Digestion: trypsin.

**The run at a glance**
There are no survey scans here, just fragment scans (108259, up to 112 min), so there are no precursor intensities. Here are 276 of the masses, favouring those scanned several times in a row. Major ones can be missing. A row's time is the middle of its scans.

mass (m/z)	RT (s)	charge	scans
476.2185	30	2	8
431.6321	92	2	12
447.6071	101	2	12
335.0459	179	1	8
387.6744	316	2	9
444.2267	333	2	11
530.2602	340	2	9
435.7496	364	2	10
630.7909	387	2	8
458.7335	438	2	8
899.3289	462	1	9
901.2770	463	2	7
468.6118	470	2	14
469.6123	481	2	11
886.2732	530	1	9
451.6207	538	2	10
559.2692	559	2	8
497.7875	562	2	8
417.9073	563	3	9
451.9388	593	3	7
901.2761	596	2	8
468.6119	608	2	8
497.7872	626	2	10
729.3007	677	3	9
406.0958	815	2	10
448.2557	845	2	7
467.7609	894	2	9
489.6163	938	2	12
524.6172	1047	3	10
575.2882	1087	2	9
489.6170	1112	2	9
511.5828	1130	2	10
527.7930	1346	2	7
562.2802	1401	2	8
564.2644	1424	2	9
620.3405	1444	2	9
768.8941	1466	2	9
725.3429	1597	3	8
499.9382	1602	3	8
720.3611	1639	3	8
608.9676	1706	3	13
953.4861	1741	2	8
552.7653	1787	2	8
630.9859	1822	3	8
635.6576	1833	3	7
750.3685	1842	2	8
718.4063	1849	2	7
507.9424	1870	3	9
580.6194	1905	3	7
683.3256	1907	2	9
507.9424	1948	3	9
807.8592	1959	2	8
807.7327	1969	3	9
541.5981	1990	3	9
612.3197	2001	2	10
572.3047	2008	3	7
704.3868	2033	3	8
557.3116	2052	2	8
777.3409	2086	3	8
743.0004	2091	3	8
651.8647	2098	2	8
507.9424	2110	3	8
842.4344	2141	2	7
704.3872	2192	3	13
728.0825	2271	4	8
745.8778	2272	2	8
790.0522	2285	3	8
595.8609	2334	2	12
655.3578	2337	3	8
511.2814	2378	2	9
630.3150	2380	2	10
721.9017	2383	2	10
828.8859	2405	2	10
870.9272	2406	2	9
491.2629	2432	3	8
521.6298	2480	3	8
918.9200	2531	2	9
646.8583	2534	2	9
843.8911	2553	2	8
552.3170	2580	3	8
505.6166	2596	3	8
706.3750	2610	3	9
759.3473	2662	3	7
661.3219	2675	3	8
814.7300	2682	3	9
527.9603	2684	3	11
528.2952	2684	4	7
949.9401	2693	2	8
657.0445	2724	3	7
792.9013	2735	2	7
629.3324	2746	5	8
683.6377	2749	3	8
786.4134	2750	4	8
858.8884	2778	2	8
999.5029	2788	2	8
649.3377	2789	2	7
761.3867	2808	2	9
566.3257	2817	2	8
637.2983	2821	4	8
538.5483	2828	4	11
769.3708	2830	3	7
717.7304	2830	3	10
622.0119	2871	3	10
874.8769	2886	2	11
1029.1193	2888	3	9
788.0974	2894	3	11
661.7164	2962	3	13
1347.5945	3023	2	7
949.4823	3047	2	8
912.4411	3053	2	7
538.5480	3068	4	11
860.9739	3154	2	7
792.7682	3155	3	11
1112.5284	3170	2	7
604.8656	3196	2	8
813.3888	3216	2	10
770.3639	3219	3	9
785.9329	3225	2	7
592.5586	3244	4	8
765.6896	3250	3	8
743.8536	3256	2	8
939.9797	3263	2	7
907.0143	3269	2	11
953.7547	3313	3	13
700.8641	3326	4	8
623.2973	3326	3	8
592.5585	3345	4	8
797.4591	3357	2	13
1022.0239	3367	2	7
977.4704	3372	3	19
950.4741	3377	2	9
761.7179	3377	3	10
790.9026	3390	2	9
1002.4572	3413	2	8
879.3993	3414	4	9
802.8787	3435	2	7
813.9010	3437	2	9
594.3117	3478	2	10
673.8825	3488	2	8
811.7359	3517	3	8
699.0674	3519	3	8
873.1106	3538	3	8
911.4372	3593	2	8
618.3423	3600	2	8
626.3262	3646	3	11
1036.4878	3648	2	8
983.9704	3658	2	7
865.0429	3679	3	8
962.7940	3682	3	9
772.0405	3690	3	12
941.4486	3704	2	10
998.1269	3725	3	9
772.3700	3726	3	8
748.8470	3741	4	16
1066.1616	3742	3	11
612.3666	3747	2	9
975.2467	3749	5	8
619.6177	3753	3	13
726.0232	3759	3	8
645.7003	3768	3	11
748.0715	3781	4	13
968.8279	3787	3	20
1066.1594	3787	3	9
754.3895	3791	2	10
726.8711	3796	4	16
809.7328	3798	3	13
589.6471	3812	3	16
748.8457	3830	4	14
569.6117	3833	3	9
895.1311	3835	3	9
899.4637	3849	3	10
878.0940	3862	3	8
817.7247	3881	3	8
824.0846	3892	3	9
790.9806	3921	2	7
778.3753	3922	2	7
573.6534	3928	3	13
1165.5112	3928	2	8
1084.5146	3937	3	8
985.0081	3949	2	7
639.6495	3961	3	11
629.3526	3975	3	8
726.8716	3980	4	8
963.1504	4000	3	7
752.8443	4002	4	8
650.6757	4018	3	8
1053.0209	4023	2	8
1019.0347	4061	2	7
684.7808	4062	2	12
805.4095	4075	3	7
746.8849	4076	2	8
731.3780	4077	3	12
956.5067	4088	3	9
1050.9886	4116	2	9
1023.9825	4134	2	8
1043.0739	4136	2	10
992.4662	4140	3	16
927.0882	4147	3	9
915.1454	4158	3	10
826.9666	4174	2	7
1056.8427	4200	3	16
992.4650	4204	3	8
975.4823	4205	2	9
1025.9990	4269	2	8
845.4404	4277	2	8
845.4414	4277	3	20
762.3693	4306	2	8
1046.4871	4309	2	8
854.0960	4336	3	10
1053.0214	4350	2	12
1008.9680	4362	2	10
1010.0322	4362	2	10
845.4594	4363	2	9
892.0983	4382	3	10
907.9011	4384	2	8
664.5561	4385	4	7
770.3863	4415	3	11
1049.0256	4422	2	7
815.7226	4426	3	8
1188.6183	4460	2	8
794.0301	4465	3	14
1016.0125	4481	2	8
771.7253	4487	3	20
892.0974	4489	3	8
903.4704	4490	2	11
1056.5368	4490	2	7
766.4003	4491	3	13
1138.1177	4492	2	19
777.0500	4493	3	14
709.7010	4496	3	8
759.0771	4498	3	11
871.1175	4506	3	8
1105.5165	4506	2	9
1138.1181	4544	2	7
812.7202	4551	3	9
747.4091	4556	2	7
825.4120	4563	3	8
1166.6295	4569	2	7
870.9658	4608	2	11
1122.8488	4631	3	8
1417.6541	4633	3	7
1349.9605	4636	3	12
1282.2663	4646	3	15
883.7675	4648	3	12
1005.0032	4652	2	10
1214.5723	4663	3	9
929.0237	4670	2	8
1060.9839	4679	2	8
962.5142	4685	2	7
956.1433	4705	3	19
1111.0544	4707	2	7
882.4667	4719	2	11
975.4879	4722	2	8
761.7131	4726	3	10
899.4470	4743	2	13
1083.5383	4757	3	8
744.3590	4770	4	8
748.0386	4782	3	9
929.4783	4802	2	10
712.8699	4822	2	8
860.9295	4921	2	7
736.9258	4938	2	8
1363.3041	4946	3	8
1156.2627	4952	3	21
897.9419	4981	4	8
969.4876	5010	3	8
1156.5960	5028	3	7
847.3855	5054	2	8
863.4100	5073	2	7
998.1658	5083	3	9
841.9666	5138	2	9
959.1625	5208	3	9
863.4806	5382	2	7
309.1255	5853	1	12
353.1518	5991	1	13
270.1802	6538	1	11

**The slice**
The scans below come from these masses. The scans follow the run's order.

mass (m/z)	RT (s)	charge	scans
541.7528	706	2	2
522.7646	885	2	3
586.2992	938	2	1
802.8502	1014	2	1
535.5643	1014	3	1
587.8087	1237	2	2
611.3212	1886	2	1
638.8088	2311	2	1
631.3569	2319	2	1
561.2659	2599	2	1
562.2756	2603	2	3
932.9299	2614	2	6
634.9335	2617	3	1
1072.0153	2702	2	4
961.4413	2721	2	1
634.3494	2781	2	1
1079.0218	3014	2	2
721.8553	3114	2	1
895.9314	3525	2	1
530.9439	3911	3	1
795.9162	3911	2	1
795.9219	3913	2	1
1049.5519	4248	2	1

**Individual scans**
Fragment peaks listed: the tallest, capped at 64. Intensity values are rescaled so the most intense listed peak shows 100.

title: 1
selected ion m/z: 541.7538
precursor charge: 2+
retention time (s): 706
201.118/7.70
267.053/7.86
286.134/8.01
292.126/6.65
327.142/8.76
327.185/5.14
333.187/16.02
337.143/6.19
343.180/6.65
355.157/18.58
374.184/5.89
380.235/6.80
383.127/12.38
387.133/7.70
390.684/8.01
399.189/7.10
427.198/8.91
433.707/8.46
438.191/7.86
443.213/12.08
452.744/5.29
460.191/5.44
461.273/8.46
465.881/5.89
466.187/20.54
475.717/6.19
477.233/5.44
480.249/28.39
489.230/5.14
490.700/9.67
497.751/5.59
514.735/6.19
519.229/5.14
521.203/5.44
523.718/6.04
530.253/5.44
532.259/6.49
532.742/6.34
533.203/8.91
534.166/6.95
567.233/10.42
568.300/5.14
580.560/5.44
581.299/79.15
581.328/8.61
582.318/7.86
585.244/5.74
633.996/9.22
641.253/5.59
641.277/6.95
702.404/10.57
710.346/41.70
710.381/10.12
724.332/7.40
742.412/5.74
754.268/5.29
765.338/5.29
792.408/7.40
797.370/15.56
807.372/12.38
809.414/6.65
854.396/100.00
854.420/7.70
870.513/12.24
Candidate: EVGSETFGTR, 0.99
Fragment matches: 333.187 [y3+], 480.249 [y4+], 581.299 [y5+], 710.346 [y6+], 797.370 [y7+], 399.189 [y7++], 854.396 [y8+], 477.233 [y9++], 286.134 [b3+], 390.684 [y7-NH3++], 355.157 [b4-H2O+], 585.244 [b6-H2O+], 201.118 [a2+], 532.742 [precursor-H2O++]

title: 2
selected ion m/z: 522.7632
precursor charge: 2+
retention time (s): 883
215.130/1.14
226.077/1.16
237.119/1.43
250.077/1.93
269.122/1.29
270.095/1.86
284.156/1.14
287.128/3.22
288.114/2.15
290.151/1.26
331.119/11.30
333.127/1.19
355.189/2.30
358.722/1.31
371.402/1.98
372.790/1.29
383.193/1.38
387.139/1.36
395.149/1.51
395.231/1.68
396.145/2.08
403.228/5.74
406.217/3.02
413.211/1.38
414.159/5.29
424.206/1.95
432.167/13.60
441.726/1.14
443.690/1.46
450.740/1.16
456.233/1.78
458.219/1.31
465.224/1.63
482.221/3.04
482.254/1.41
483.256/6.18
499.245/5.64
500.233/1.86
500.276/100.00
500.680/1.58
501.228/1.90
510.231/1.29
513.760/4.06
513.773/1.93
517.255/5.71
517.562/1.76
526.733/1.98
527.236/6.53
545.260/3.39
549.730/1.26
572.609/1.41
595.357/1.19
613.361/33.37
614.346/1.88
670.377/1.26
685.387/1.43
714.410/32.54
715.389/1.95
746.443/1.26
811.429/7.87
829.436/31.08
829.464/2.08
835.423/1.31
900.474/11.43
Candidate: SGADTLPVER, 0.99
Fragment matches: 403.228 [y3+], 500.276 [y4+], 613.361 [y5+], 714.410 [y6+], 829.436 [y7+], 900.474 [y8+], 450.740 [y8++], 331.119 [b4+], 432.167 [b5+], 545.260 [b6+], 287.128 [y2-NH3+], 483.256 [y4-NH3+], 595.357 [y5-H2O+], 811.429 [y7-H2O+], 406.217 [y7-H2O++], 414.159 [b5-H2O+], 527.236 [b6-H2O+], 517.255 [a6+], 513.760 [precursor-H2O++], 288.114 [internal-ADT]

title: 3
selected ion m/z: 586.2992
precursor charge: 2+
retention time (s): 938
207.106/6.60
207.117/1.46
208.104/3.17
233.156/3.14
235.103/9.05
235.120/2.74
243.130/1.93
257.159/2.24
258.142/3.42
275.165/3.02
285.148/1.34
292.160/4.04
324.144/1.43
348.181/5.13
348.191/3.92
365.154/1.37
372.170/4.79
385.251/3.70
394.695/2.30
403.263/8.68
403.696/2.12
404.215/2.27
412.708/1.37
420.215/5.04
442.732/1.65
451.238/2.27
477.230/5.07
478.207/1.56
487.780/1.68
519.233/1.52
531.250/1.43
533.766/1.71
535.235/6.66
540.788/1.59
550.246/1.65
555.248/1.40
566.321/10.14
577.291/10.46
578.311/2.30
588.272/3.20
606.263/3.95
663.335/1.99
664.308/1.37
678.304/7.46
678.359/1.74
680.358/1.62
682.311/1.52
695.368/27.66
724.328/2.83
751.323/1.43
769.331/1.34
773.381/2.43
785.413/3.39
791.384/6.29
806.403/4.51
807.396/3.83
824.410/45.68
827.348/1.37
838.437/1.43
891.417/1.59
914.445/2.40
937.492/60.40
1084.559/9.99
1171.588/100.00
Candidate: SFLEEYKQK, 0.99
Fragment matches: 275.165 [y2+], 403.263 [y3+], 566.321 [y4+], 695.368 [y5+], 824.410 [y6+], 412.708 [y6++], 937.492 [y7+], 1084.559 [y8+], 235.103 [b2+], 348.191 [b3+], 477.230 [b4+], 606.263 [b5+], 769.331 [b6+], 257.159 [y2-H2O+], 258.142 [y2-NH3+], 385.251 [y3-H2O+], 806.403 [y6-H2O+], 403.696 [y6-H2O++], 751.323 [b6-H2O+], 577.291 [precursor-H2O++], 1171.588 [precursor+], 243.130 [internal-LE], 535.235 [internal-LEEY], 550.246 [internal-EEYK]

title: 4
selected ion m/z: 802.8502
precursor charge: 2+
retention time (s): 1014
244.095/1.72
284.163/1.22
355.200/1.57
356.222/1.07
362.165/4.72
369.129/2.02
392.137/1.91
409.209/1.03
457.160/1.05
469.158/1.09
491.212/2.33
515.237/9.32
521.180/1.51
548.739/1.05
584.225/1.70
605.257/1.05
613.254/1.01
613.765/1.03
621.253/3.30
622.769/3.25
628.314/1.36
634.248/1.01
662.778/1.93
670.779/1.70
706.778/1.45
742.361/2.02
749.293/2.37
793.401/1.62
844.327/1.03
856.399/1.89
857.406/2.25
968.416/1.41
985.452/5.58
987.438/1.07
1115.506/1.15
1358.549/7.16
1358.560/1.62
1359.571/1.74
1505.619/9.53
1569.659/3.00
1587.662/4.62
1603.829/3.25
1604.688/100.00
Candidate: VFDEEENNIC[Carbamidomethyl]AHK, 0.99
Fragment matches: 355.200 [y3+], 515.237 [y4+], 628.314 [y5+], 742.361 [y6+], 856.399 [y7+], 985.452 [y8+], 1358.560 [y11+], 1505.619 [y12+], 362.165 [b3+], 491.212 [b4+], 749.293 [b6+], 968.416 [y8-NH3+], 548.739 [y9-H2O++], 613.254 [y10-H2O++], 613.765 [y10-NH3++], 670.779 [y11-H2O++], 1604.688 [precursor+], 369.129 [internal-C[Carbamidomethyl]AH], 521.180 [internal-FDEE], 1359.571 [y11+ isotope]

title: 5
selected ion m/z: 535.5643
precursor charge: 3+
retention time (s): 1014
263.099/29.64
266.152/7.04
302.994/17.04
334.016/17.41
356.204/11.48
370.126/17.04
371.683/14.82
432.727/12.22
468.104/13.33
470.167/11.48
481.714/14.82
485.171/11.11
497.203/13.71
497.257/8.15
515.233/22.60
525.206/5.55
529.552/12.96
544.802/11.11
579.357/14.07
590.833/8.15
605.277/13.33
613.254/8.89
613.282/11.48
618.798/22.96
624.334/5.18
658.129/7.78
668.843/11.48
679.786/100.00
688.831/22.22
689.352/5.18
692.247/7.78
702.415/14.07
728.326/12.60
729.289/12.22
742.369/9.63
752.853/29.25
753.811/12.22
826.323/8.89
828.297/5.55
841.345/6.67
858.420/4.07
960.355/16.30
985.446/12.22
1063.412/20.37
The same neutral mass as scan 4, at another charge and at about the same time. Recurring here: scan 4's y4+, y6+ and y8+.
Candidate: VFDEEENNIC[Carbamidomethyl]AHK, 0.90
Fragment matches: 515.233 [y4+], 742.369 [y6+], 371.683 [y6++], 985.446 [y8+], 679.786 [y11++], 613.254 [y10-H2O++], 960.355 [b8-NH3+]

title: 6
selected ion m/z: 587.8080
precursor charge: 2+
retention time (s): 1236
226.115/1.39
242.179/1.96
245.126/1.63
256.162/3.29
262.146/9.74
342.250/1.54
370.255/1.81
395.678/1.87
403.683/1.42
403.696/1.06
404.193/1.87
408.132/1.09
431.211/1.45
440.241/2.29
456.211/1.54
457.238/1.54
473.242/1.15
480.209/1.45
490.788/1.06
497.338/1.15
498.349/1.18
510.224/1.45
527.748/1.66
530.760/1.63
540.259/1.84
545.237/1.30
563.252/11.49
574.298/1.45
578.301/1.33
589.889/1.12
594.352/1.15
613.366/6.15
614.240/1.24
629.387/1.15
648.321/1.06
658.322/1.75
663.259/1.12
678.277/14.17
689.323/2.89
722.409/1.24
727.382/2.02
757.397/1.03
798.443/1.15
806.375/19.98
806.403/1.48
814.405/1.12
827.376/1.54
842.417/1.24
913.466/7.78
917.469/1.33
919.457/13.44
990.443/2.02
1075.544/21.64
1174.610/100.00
Candidate: VGVIKDWDSR, 0.99
Fragment matches: 262.146 [y2+], 563.252 [y4+], 678.277 [y5+], 806.375 [y6+], 403.696 [y6++], 919.457 [y7+], 1075.544 [y9+], 256.162 [b3+], 497.338 [b5+], 798.443 [b7+], 913.466 [b8+], 457.238 [b8++], 245.126 [y2-NH3+], 545.237 [y4-H2O+], 594.352 [b6-H2O+], 1174.610 [precursor+]

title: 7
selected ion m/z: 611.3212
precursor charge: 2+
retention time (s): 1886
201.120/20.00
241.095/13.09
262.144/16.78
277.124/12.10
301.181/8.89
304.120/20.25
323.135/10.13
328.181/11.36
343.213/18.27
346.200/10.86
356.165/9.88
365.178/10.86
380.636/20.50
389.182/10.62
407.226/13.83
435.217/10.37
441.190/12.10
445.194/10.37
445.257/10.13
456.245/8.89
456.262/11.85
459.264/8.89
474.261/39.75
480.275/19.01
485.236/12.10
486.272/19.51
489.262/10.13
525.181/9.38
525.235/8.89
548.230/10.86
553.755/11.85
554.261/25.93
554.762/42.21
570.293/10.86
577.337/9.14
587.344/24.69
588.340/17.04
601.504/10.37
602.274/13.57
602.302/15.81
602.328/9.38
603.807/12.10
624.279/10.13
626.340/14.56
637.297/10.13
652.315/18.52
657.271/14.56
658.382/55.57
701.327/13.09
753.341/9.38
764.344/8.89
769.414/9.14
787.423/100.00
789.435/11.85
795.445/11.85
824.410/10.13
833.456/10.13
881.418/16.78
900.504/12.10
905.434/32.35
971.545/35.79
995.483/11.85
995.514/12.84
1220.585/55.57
Candidate: YSAIEAIQQAK, 0.99
Fragment matches: 346.200 [y3+], 474.261 [y4+], 587.344 [y5+], 658.382 [y6+], 787.423 [y7+], 900.504 [y8+], 971.545 [y9+], 486.272 [y9++], 435.217 [b4+], 201.120 [y2-NH3+], 769.414 [y7-H2O+], 304.120 [b3-H2O+], 407.226 [a4+]

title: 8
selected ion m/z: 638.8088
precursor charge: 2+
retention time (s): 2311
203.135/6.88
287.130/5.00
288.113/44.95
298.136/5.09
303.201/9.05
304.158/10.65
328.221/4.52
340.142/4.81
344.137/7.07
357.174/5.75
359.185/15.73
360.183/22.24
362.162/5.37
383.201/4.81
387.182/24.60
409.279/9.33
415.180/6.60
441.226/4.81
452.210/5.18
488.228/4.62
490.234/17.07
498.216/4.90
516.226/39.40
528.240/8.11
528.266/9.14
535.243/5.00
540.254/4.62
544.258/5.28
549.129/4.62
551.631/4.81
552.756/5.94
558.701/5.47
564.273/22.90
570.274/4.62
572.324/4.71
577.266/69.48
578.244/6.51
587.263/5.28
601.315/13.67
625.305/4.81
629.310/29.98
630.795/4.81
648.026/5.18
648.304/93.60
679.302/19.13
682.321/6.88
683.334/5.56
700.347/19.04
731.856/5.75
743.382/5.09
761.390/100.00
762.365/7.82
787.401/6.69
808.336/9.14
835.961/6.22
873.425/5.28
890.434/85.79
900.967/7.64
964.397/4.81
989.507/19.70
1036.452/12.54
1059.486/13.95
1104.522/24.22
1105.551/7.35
Candidate: TADVELASWER, 0.99
Fragment matches: 304.158 [y2+], 490.234 [y3+], 577.266 [y4+], 648.304 [y5+], 761.390 [y6+], 890.434 [y7+], 989.507 [y8+], 1104.522 [y9+], 552.756 [y9++], 288.113 [b3+], 387.182 [b4+], 516.226 [b5+], 629.310 [b6+], 700.347 [b7+], 287.130 [y2-NH3+], 743.382 [y6-H2O+], 544.258 [y9-NH3++], 498.216 [b5-H2O+], 682.321 [b7-H2O+], 488.228 [a5+], 601.315 [a6+], 415.180 [internal-ADVE]

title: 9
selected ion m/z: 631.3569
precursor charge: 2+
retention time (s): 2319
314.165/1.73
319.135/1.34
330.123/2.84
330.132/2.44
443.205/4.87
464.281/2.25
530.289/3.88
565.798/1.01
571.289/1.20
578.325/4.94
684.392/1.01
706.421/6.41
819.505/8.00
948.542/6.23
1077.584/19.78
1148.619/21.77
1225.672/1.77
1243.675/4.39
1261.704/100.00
Candidate: LAEELKNFGIK, 0.99
Fragment matches: 464.281 [y4+], 578.325 [y5+], 706.421 [y6+], 819.505 [y7+], 948.542 [y8+], 1077.584 [y9+], 1148.619 [y10+], 314.165 [b3+], 443.205 [b4+], 684.392 [b6+], 530.289 [y9-H2O++], 565.798 [y10-H2O++], 1261.704 [precursor+], 319.135 [internal-NFG]

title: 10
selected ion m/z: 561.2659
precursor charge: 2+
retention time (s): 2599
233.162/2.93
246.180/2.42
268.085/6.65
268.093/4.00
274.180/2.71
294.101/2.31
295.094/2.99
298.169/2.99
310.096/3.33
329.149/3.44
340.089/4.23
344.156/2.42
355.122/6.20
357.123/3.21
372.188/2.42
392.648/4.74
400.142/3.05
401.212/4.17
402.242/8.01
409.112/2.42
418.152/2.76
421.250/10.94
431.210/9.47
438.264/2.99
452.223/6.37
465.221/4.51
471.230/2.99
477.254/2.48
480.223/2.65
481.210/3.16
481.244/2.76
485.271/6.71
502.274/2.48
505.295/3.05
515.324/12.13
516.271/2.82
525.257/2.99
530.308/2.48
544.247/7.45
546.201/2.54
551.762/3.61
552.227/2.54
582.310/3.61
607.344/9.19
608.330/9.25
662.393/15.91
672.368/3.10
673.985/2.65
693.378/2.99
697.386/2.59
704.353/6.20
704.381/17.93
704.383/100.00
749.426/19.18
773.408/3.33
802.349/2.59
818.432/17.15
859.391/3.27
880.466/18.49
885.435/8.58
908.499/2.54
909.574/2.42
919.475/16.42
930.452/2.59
Candidate: DSTNPWFVR, 0.80
Fragment matches: 421.250 [y3+], 607.344 [y4+], 704.383 [y5+], 818.432 [y6+], 919.475 [y7+], 418.152 [b4+], 401.212 [y6-NH3++], 400.142 [b4-H2O+]

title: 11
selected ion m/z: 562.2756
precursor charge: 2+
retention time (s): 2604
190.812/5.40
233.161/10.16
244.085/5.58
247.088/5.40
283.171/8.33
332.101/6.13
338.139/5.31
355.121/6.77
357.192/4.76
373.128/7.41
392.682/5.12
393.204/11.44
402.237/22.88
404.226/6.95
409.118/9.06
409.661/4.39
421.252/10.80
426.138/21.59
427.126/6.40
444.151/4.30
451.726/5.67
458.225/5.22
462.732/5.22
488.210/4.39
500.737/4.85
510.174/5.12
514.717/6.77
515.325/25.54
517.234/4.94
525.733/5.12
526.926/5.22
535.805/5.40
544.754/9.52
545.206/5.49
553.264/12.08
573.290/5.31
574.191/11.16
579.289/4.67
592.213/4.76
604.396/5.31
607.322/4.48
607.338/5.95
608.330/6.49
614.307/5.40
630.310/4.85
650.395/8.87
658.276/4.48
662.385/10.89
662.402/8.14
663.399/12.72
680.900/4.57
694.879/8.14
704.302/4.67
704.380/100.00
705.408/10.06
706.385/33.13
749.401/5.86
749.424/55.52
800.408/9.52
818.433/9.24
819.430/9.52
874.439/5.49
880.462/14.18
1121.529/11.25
Candidate: DSTNPWFVR with an M+2 precursor, 0.85; ENMSFLAGVR, 0.10
The fragments do not clearly separate these candidates.
Fragment matches for the leading candidate: 421.252 [y3+], 607.338 [y4+], 704.380 [y5+], 818.433 [y6+], 404.226 [y3-NH3+], 451.726 [y7-NH3++], 819.430 [y6+ isotope]

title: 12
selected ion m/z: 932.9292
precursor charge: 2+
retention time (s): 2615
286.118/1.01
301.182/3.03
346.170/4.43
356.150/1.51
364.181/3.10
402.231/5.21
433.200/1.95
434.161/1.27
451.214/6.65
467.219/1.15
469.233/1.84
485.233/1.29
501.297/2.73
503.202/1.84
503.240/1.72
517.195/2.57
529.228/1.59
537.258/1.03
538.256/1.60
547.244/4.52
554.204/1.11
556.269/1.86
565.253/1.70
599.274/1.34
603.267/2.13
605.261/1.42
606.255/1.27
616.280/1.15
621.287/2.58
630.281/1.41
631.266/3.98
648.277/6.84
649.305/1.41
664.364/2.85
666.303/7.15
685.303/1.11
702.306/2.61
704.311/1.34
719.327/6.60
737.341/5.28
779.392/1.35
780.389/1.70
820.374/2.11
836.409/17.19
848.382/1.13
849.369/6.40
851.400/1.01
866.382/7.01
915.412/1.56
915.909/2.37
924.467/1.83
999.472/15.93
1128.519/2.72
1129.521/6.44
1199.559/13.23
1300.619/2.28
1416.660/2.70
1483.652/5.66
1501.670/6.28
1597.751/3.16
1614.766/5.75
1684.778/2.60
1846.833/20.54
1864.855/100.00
Candidate: YSISNTAEYGDYVTGPK, 0.99
Fragment matches: 301.182 [y3+], 402.231 [y4+], 501.297 [y5+], 664.364 [y6+], 779.392 [y7+], 836.409 [y8+], 999.472 [y9+], 1128.519 [y10+], 1199.559 [y11+], 1300.619 [y12+], 1501.670 [y14+], 1614.766 [y15+], 851.400 [y16++], 364.181 [b3+], 451.214 [b4+], 565.253 [b5+], 666.303 [b6+], 737.341 [b7+], 866.382 [b8+], 1483.652 [y14-H2O+], 1597.751 [y15-NH3+], 1684.778 [y16-NH3+], 346.170 [b3-H2O+], 433.200 [b4-H2O+], 547.244 [b5-H2O+], 719.327 [b7-H2O+], 848.382 [b8-H2O+], 849.369 [b8-NH3+], 1864.855 [precursor+]

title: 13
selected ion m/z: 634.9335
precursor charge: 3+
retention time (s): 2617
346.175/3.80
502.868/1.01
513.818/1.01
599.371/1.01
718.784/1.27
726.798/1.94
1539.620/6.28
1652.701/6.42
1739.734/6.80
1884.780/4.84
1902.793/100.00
Candidate: YSISNTAEYGDYVTGPK with a calcium ion in place of two protons (+37.947 Da); the site is not settled, 0.40
Fragment matches: 726.798 [y13++], 1539.620 [y14+], 1652.701 [y15+], 1739.734 [y16+], 346.175 [b3-H2O+]

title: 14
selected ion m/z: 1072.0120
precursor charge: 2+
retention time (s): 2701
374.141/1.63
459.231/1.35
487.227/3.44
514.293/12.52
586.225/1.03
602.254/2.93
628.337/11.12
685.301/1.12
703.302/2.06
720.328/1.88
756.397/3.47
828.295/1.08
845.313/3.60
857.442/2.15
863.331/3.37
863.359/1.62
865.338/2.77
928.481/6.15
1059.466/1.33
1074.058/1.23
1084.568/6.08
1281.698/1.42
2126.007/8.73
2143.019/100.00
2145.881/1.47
Candidate: VC[Carbamidomethyl]NLDTC[Carbamidomethyl]PVGVATQNPELR, 0.99
Fragment matches: 514.293 [y4+], 628.337 [y5+], 756.397 [y6+], 857.442 [y7+], 928.481 [y8+], 1084.568 [y10+], 374.141 [b3+], 487.227 [b4+], 602.254 [b5+], 703.302 [b6+], 863.331 [b7+], 1059.466 [b9+], 685.301 [b6-H2O+], 845.313 [b7-H2O+], 459.231 [a4+], 2143.019 [precursor+]

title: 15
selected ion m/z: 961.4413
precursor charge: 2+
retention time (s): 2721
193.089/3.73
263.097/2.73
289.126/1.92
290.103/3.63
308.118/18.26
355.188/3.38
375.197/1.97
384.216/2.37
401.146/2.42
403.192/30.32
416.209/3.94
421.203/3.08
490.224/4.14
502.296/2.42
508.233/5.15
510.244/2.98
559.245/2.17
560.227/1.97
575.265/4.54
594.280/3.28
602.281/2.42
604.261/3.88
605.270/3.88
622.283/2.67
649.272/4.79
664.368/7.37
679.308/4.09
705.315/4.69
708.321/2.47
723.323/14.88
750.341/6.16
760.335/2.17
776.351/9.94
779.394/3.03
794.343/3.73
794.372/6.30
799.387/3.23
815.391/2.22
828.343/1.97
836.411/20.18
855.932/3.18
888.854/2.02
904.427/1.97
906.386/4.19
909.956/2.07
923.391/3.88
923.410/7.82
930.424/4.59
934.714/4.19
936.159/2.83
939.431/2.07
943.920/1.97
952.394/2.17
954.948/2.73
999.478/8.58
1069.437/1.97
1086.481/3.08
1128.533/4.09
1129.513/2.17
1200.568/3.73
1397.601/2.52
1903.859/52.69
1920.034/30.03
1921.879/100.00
Against scan 12, the neutral mass is about 57.02 Da heavier. Shared peaks include that scan's y6+, y7+, y8+, y9+ and y10+. Shifted by that mass: that scan's b3+ to 421.203, b4+ to 508.233, b5+ to 622.283, b6+ to 723.323, b7+ to 794.372.
Candidate: [Carbamidomethyl]-YSISNTAEYGDYVTGPK, 0.70
Fragment matches: 664.368 [y6+], 779.394 [y7+], 836.411 [y8+], 999.478 [y9+], 1128.533 [y10+], 308.118 [b2+], 421.203 [b3+], 508.233 [b4+], 622.283 [b5+], 723.323 [b6+], 794.372 [b7+], 923.410 [b8+], 1086.481 [b9+], 1397.601 [y13-NH3+], 799.387 [y15-NH3++], 403.192 [b3-H2O+], 490.224 [b4-H2O+], 604.261 [b5-H2O+], 705.315 [b6-H2O+], 776.351 [b7-H2O+], 906.386 [b8-NH3+], 1069.437 [b9-NH3+], 1921.879 [precursor+]

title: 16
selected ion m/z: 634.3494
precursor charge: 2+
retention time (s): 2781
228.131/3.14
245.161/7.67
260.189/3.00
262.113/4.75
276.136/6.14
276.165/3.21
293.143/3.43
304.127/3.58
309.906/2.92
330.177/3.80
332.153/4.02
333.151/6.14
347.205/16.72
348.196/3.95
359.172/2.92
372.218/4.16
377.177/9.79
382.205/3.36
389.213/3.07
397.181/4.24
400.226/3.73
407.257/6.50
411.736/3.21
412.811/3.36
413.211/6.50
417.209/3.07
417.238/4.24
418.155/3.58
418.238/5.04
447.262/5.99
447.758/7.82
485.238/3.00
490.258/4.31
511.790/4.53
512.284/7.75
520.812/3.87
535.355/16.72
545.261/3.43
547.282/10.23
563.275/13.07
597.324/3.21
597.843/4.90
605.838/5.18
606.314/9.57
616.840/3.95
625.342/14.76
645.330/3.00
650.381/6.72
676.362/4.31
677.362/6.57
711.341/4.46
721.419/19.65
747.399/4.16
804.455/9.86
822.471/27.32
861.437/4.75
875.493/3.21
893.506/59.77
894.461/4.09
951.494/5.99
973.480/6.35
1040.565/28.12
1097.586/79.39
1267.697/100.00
Candidate: GIGFATADKFLK, 0.99
Fragment matches: 407.257 [y3+], 535.355 [y4+], 650.381 [y5+], 721.419 [y6+], 822.471 [y7+], 411.736 [y7++], 893.506 [y8+], 1040.565 [y9+], 1097.586 [y10+], 605.838 [y11++], 228.131 [b3+], 547.282 [b6+], 861.437 [b9+], 804.455 [y7-H2O+], 875.493 [y8-H2O+], 597.324 [y11-NH3++], 625.342 [precursor-H2O++], 1267.697 [precursor+], 377.177 [internal-GFAT], 389.213 [internal-IGFA]

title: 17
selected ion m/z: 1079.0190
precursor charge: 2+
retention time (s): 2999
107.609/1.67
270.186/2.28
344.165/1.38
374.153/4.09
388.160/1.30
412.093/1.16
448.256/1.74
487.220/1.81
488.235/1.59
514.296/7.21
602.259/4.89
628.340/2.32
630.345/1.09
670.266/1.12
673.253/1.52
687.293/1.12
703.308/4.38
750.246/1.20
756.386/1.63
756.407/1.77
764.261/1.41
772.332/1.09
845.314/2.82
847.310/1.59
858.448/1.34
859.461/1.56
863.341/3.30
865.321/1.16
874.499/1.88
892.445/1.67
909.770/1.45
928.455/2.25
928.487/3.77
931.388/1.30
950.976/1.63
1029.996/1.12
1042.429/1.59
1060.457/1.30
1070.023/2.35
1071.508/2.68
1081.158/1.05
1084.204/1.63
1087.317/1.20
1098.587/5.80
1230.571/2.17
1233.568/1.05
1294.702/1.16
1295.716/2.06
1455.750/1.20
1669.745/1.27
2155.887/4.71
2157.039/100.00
Candidate: unassigned

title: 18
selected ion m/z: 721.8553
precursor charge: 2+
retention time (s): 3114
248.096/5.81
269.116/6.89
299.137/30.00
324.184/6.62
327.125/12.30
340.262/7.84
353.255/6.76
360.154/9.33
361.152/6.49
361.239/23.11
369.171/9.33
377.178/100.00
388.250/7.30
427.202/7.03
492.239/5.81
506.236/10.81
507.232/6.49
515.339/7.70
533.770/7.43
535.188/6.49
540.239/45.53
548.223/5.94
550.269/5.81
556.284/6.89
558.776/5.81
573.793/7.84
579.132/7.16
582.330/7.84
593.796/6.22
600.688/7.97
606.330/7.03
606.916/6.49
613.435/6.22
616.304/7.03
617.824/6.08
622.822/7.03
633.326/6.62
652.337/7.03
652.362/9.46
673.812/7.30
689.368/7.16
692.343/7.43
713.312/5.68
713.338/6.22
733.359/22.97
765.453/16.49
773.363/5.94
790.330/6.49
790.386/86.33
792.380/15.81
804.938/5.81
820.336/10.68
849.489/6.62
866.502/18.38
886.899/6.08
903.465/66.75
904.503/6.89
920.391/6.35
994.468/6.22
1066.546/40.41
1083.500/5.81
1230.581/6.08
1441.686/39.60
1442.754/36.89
Candidate: NVYYIGNLEMAR, 0.90
Fragment matches: 506.236 [y4+], 733.359 [y6+], 790.386 [y7+], 903.465 [y8+], 1066.546 [y9+], 533.770 [y9++], 377.178 [b3+], 540.239 [b4+], 773.363 [y7-NH3+], 360.154 [b3-NH3+], 692.343 [b6-H2O+], 713.338 [precursor-NH3++]

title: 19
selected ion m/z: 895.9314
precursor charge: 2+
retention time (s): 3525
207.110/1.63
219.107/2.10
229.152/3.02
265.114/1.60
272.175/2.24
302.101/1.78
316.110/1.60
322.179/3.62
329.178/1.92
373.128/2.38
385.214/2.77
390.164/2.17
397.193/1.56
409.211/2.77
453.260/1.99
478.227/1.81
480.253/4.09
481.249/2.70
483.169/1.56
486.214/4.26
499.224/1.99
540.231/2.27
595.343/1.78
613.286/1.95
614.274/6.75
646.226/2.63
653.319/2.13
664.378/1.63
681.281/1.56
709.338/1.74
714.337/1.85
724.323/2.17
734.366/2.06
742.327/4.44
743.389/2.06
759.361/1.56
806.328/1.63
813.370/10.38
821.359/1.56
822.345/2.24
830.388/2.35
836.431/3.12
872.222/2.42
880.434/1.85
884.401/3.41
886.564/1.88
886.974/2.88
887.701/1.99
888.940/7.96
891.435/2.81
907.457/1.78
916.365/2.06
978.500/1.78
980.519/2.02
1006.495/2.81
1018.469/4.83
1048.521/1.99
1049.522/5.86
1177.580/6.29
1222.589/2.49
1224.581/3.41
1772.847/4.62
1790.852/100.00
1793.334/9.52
Candidate: AGDLEGAQAAQDAIASFR, 0.90
Fragment matches: 322.179 [y2+], 409.211 [y3+], 480.253 [y4+], 664.378 [y6+], 907.457 [y8+], 978.500 [y9+], 1049.522 [y10+], 1177.580 [y11+], 653.319 [y13++], 486.214 [b5+], 614.274 [b7+], 742.327 [b8+], 813.370 [b9+], 884.401 [b10+], 481.249 [y9-NH3++], 709.338 [y14-NH3++], 724.323 [b8-H2O+], 714.337 [a8+], 1790.852 [precursor+]

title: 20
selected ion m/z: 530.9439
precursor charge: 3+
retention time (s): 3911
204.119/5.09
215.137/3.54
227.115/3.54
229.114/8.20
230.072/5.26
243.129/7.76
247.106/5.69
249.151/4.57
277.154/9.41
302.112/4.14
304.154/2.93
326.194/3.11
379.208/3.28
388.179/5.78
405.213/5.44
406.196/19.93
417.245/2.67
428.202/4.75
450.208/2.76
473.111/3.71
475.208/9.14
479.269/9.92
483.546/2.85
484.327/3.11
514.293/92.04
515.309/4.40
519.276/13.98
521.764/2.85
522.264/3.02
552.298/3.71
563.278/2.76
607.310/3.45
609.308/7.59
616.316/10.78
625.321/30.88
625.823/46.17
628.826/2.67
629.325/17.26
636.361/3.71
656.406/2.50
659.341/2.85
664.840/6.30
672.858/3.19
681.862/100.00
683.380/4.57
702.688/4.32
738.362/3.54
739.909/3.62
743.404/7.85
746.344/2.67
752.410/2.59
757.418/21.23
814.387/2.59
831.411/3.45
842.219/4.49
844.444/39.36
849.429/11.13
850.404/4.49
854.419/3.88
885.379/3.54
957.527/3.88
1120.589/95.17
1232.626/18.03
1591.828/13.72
Candidate: DLLEYLSKDPIER, 0.99
Fragment matches: 304.154 [y2+], 417.245 [y3+], 514.293 [y4+], 629.325 [y5+], 757.418 [y6+], 379.208 [y6++], 844.444 [y7+], 957.527 [y8+], 479.269 [y8++], 1120.589 [y9+], 625.321 [y10++], 681.862 [y11++], 229.114 [b2+], 1232.626 [y10-NH3+], 616.316 [y10-H2O++], 672.858 [y11-H2O++], 277.154 [internal-YL], 406.196 [internal-LEY], 519.276 [internal-LLEY], 625.823 [y10++ isotope]

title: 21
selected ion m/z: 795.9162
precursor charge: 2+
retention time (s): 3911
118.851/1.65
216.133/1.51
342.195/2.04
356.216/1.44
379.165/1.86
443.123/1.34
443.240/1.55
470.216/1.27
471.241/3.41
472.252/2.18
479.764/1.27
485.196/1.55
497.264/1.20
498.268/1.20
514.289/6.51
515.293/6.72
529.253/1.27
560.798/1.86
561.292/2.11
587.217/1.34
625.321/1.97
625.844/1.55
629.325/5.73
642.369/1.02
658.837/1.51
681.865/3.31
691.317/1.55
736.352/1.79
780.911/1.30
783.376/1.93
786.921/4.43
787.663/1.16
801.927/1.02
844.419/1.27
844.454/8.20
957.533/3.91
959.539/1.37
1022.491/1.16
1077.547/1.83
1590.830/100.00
The same neutral mass as scan 20, at another charge and at about the same time. The peaks in common include that scan's y4+, y5+, y7+, y8+, y10++ and y11++.
Candidate: DLLEYLSKDPIER, 0.99
Fragment matches: 514.289 [y4+], 629.325 [y5+], 844.454 [y7+], 957.533 [y8+], 560.798 [y9++], 625.321 [y10++], 681.865 [y11++], 471.241 [b4+], 1077.547 [b9+], 497.264 [y4-NH3+], 786.921 [precursor-H2O++], 1590.830 [precursor+], 356.216 [internal-LLE]

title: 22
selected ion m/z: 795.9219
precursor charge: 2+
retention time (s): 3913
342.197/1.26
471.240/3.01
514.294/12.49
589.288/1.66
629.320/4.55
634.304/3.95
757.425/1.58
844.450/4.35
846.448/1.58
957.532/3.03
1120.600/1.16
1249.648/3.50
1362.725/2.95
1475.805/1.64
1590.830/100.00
The same precursor as scan 21 and at about the same time. Recurring here: scan 21's b4+, y4+, y5+, y7+ and y8+.
Candidate: DLLEYLSKDPIER, 0.99
Fragment matches: 514.294 [y4+], 629.320 [y5+], 757.425 [y6+], 844.450 [y7+], 957.532 [y8+], 1120.600 [y9+], 1249.648 [y10+], 1362.725 [y11+], 1475.805 [y12+], 342.197 [b3+], 471.240 [b4+], 634.304 [b5+], 1590.830 [precursor+]

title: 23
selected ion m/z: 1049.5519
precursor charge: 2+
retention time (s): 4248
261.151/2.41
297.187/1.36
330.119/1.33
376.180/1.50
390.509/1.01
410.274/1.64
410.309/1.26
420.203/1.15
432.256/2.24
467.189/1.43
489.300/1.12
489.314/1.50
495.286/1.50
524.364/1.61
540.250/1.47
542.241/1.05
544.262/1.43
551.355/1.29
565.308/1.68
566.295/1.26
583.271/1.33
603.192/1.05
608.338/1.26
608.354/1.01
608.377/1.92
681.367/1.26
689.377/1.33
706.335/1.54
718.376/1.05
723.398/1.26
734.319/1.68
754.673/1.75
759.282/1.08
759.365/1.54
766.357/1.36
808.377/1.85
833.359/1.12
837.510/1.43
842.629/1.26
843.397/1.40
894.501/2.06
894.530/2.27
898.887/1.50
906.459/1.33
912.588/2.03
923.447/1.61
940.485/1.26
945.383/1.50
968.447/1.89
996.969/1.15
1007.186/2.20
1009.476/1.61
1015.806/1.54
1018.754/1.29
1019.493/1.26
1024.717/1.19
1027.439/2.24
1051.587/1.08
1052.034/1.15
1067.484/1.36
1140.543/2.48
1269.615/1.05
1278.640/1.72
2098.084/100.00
Candidate: PGGLLLGDVAPNFEANTTVGR, 0.50
Fragment matches: 432.256 [y4+], 718.376 [y7+], 551.355 [b6+], 608.377 [b7+], 723.398 [b8+], 2098.084 [precursor+]

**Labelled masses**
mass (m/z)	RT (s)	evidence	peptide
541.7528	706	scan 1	EVGSETFGTR
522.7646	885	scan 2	SGADTLPVER
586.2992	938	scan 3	SFLEEYKQK
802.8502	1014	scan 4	VFDEEENNIC[Carbamidomethyl]AHK
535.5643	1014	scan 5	VFDEEENNIC[Carbamidomethyl]AHK
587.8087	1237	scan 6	VGVIKDWDSR
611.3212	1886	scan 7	YSAIEAIQQAK
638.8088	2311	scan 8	TADVELASWER
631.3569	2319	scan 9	LAEELKNFGIK
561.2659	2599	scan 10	DSTNPWFVR (uncertain)
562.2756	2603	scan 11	DSTNPWFVR with an M+2 precursor
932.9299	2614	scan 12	YSISNTAEYGDYVTGPK
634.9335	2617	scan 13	YSISNTAEYGDYVTGPK with a calcium ion in place of two protons (+37.947 Da) (unlocalised) (only a guess)
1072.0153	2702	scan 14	VC[Carbamidomethyl]NLDTC[Carbamidomethyl]PVGVATQNPELR
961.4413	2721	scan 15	[Carbamidomethyl]-YSISNTAEYGDYVTGPK (uncertain)
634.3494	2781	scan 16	GIGFATADKFLK
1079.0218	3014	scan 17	unknown
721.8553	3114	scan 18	NVYYIGNLEMAR
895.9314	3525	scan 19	AGDLEGAQAAQDAIASFR
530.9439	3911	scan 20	DLLEYLSKDPIER
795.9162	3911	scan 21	DLLEYLSKDPIER
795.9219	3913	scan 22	DLLEYLSKDPIER
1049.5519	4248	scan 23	PGGLLLGDVAPNFEANTTVGR (only a guess)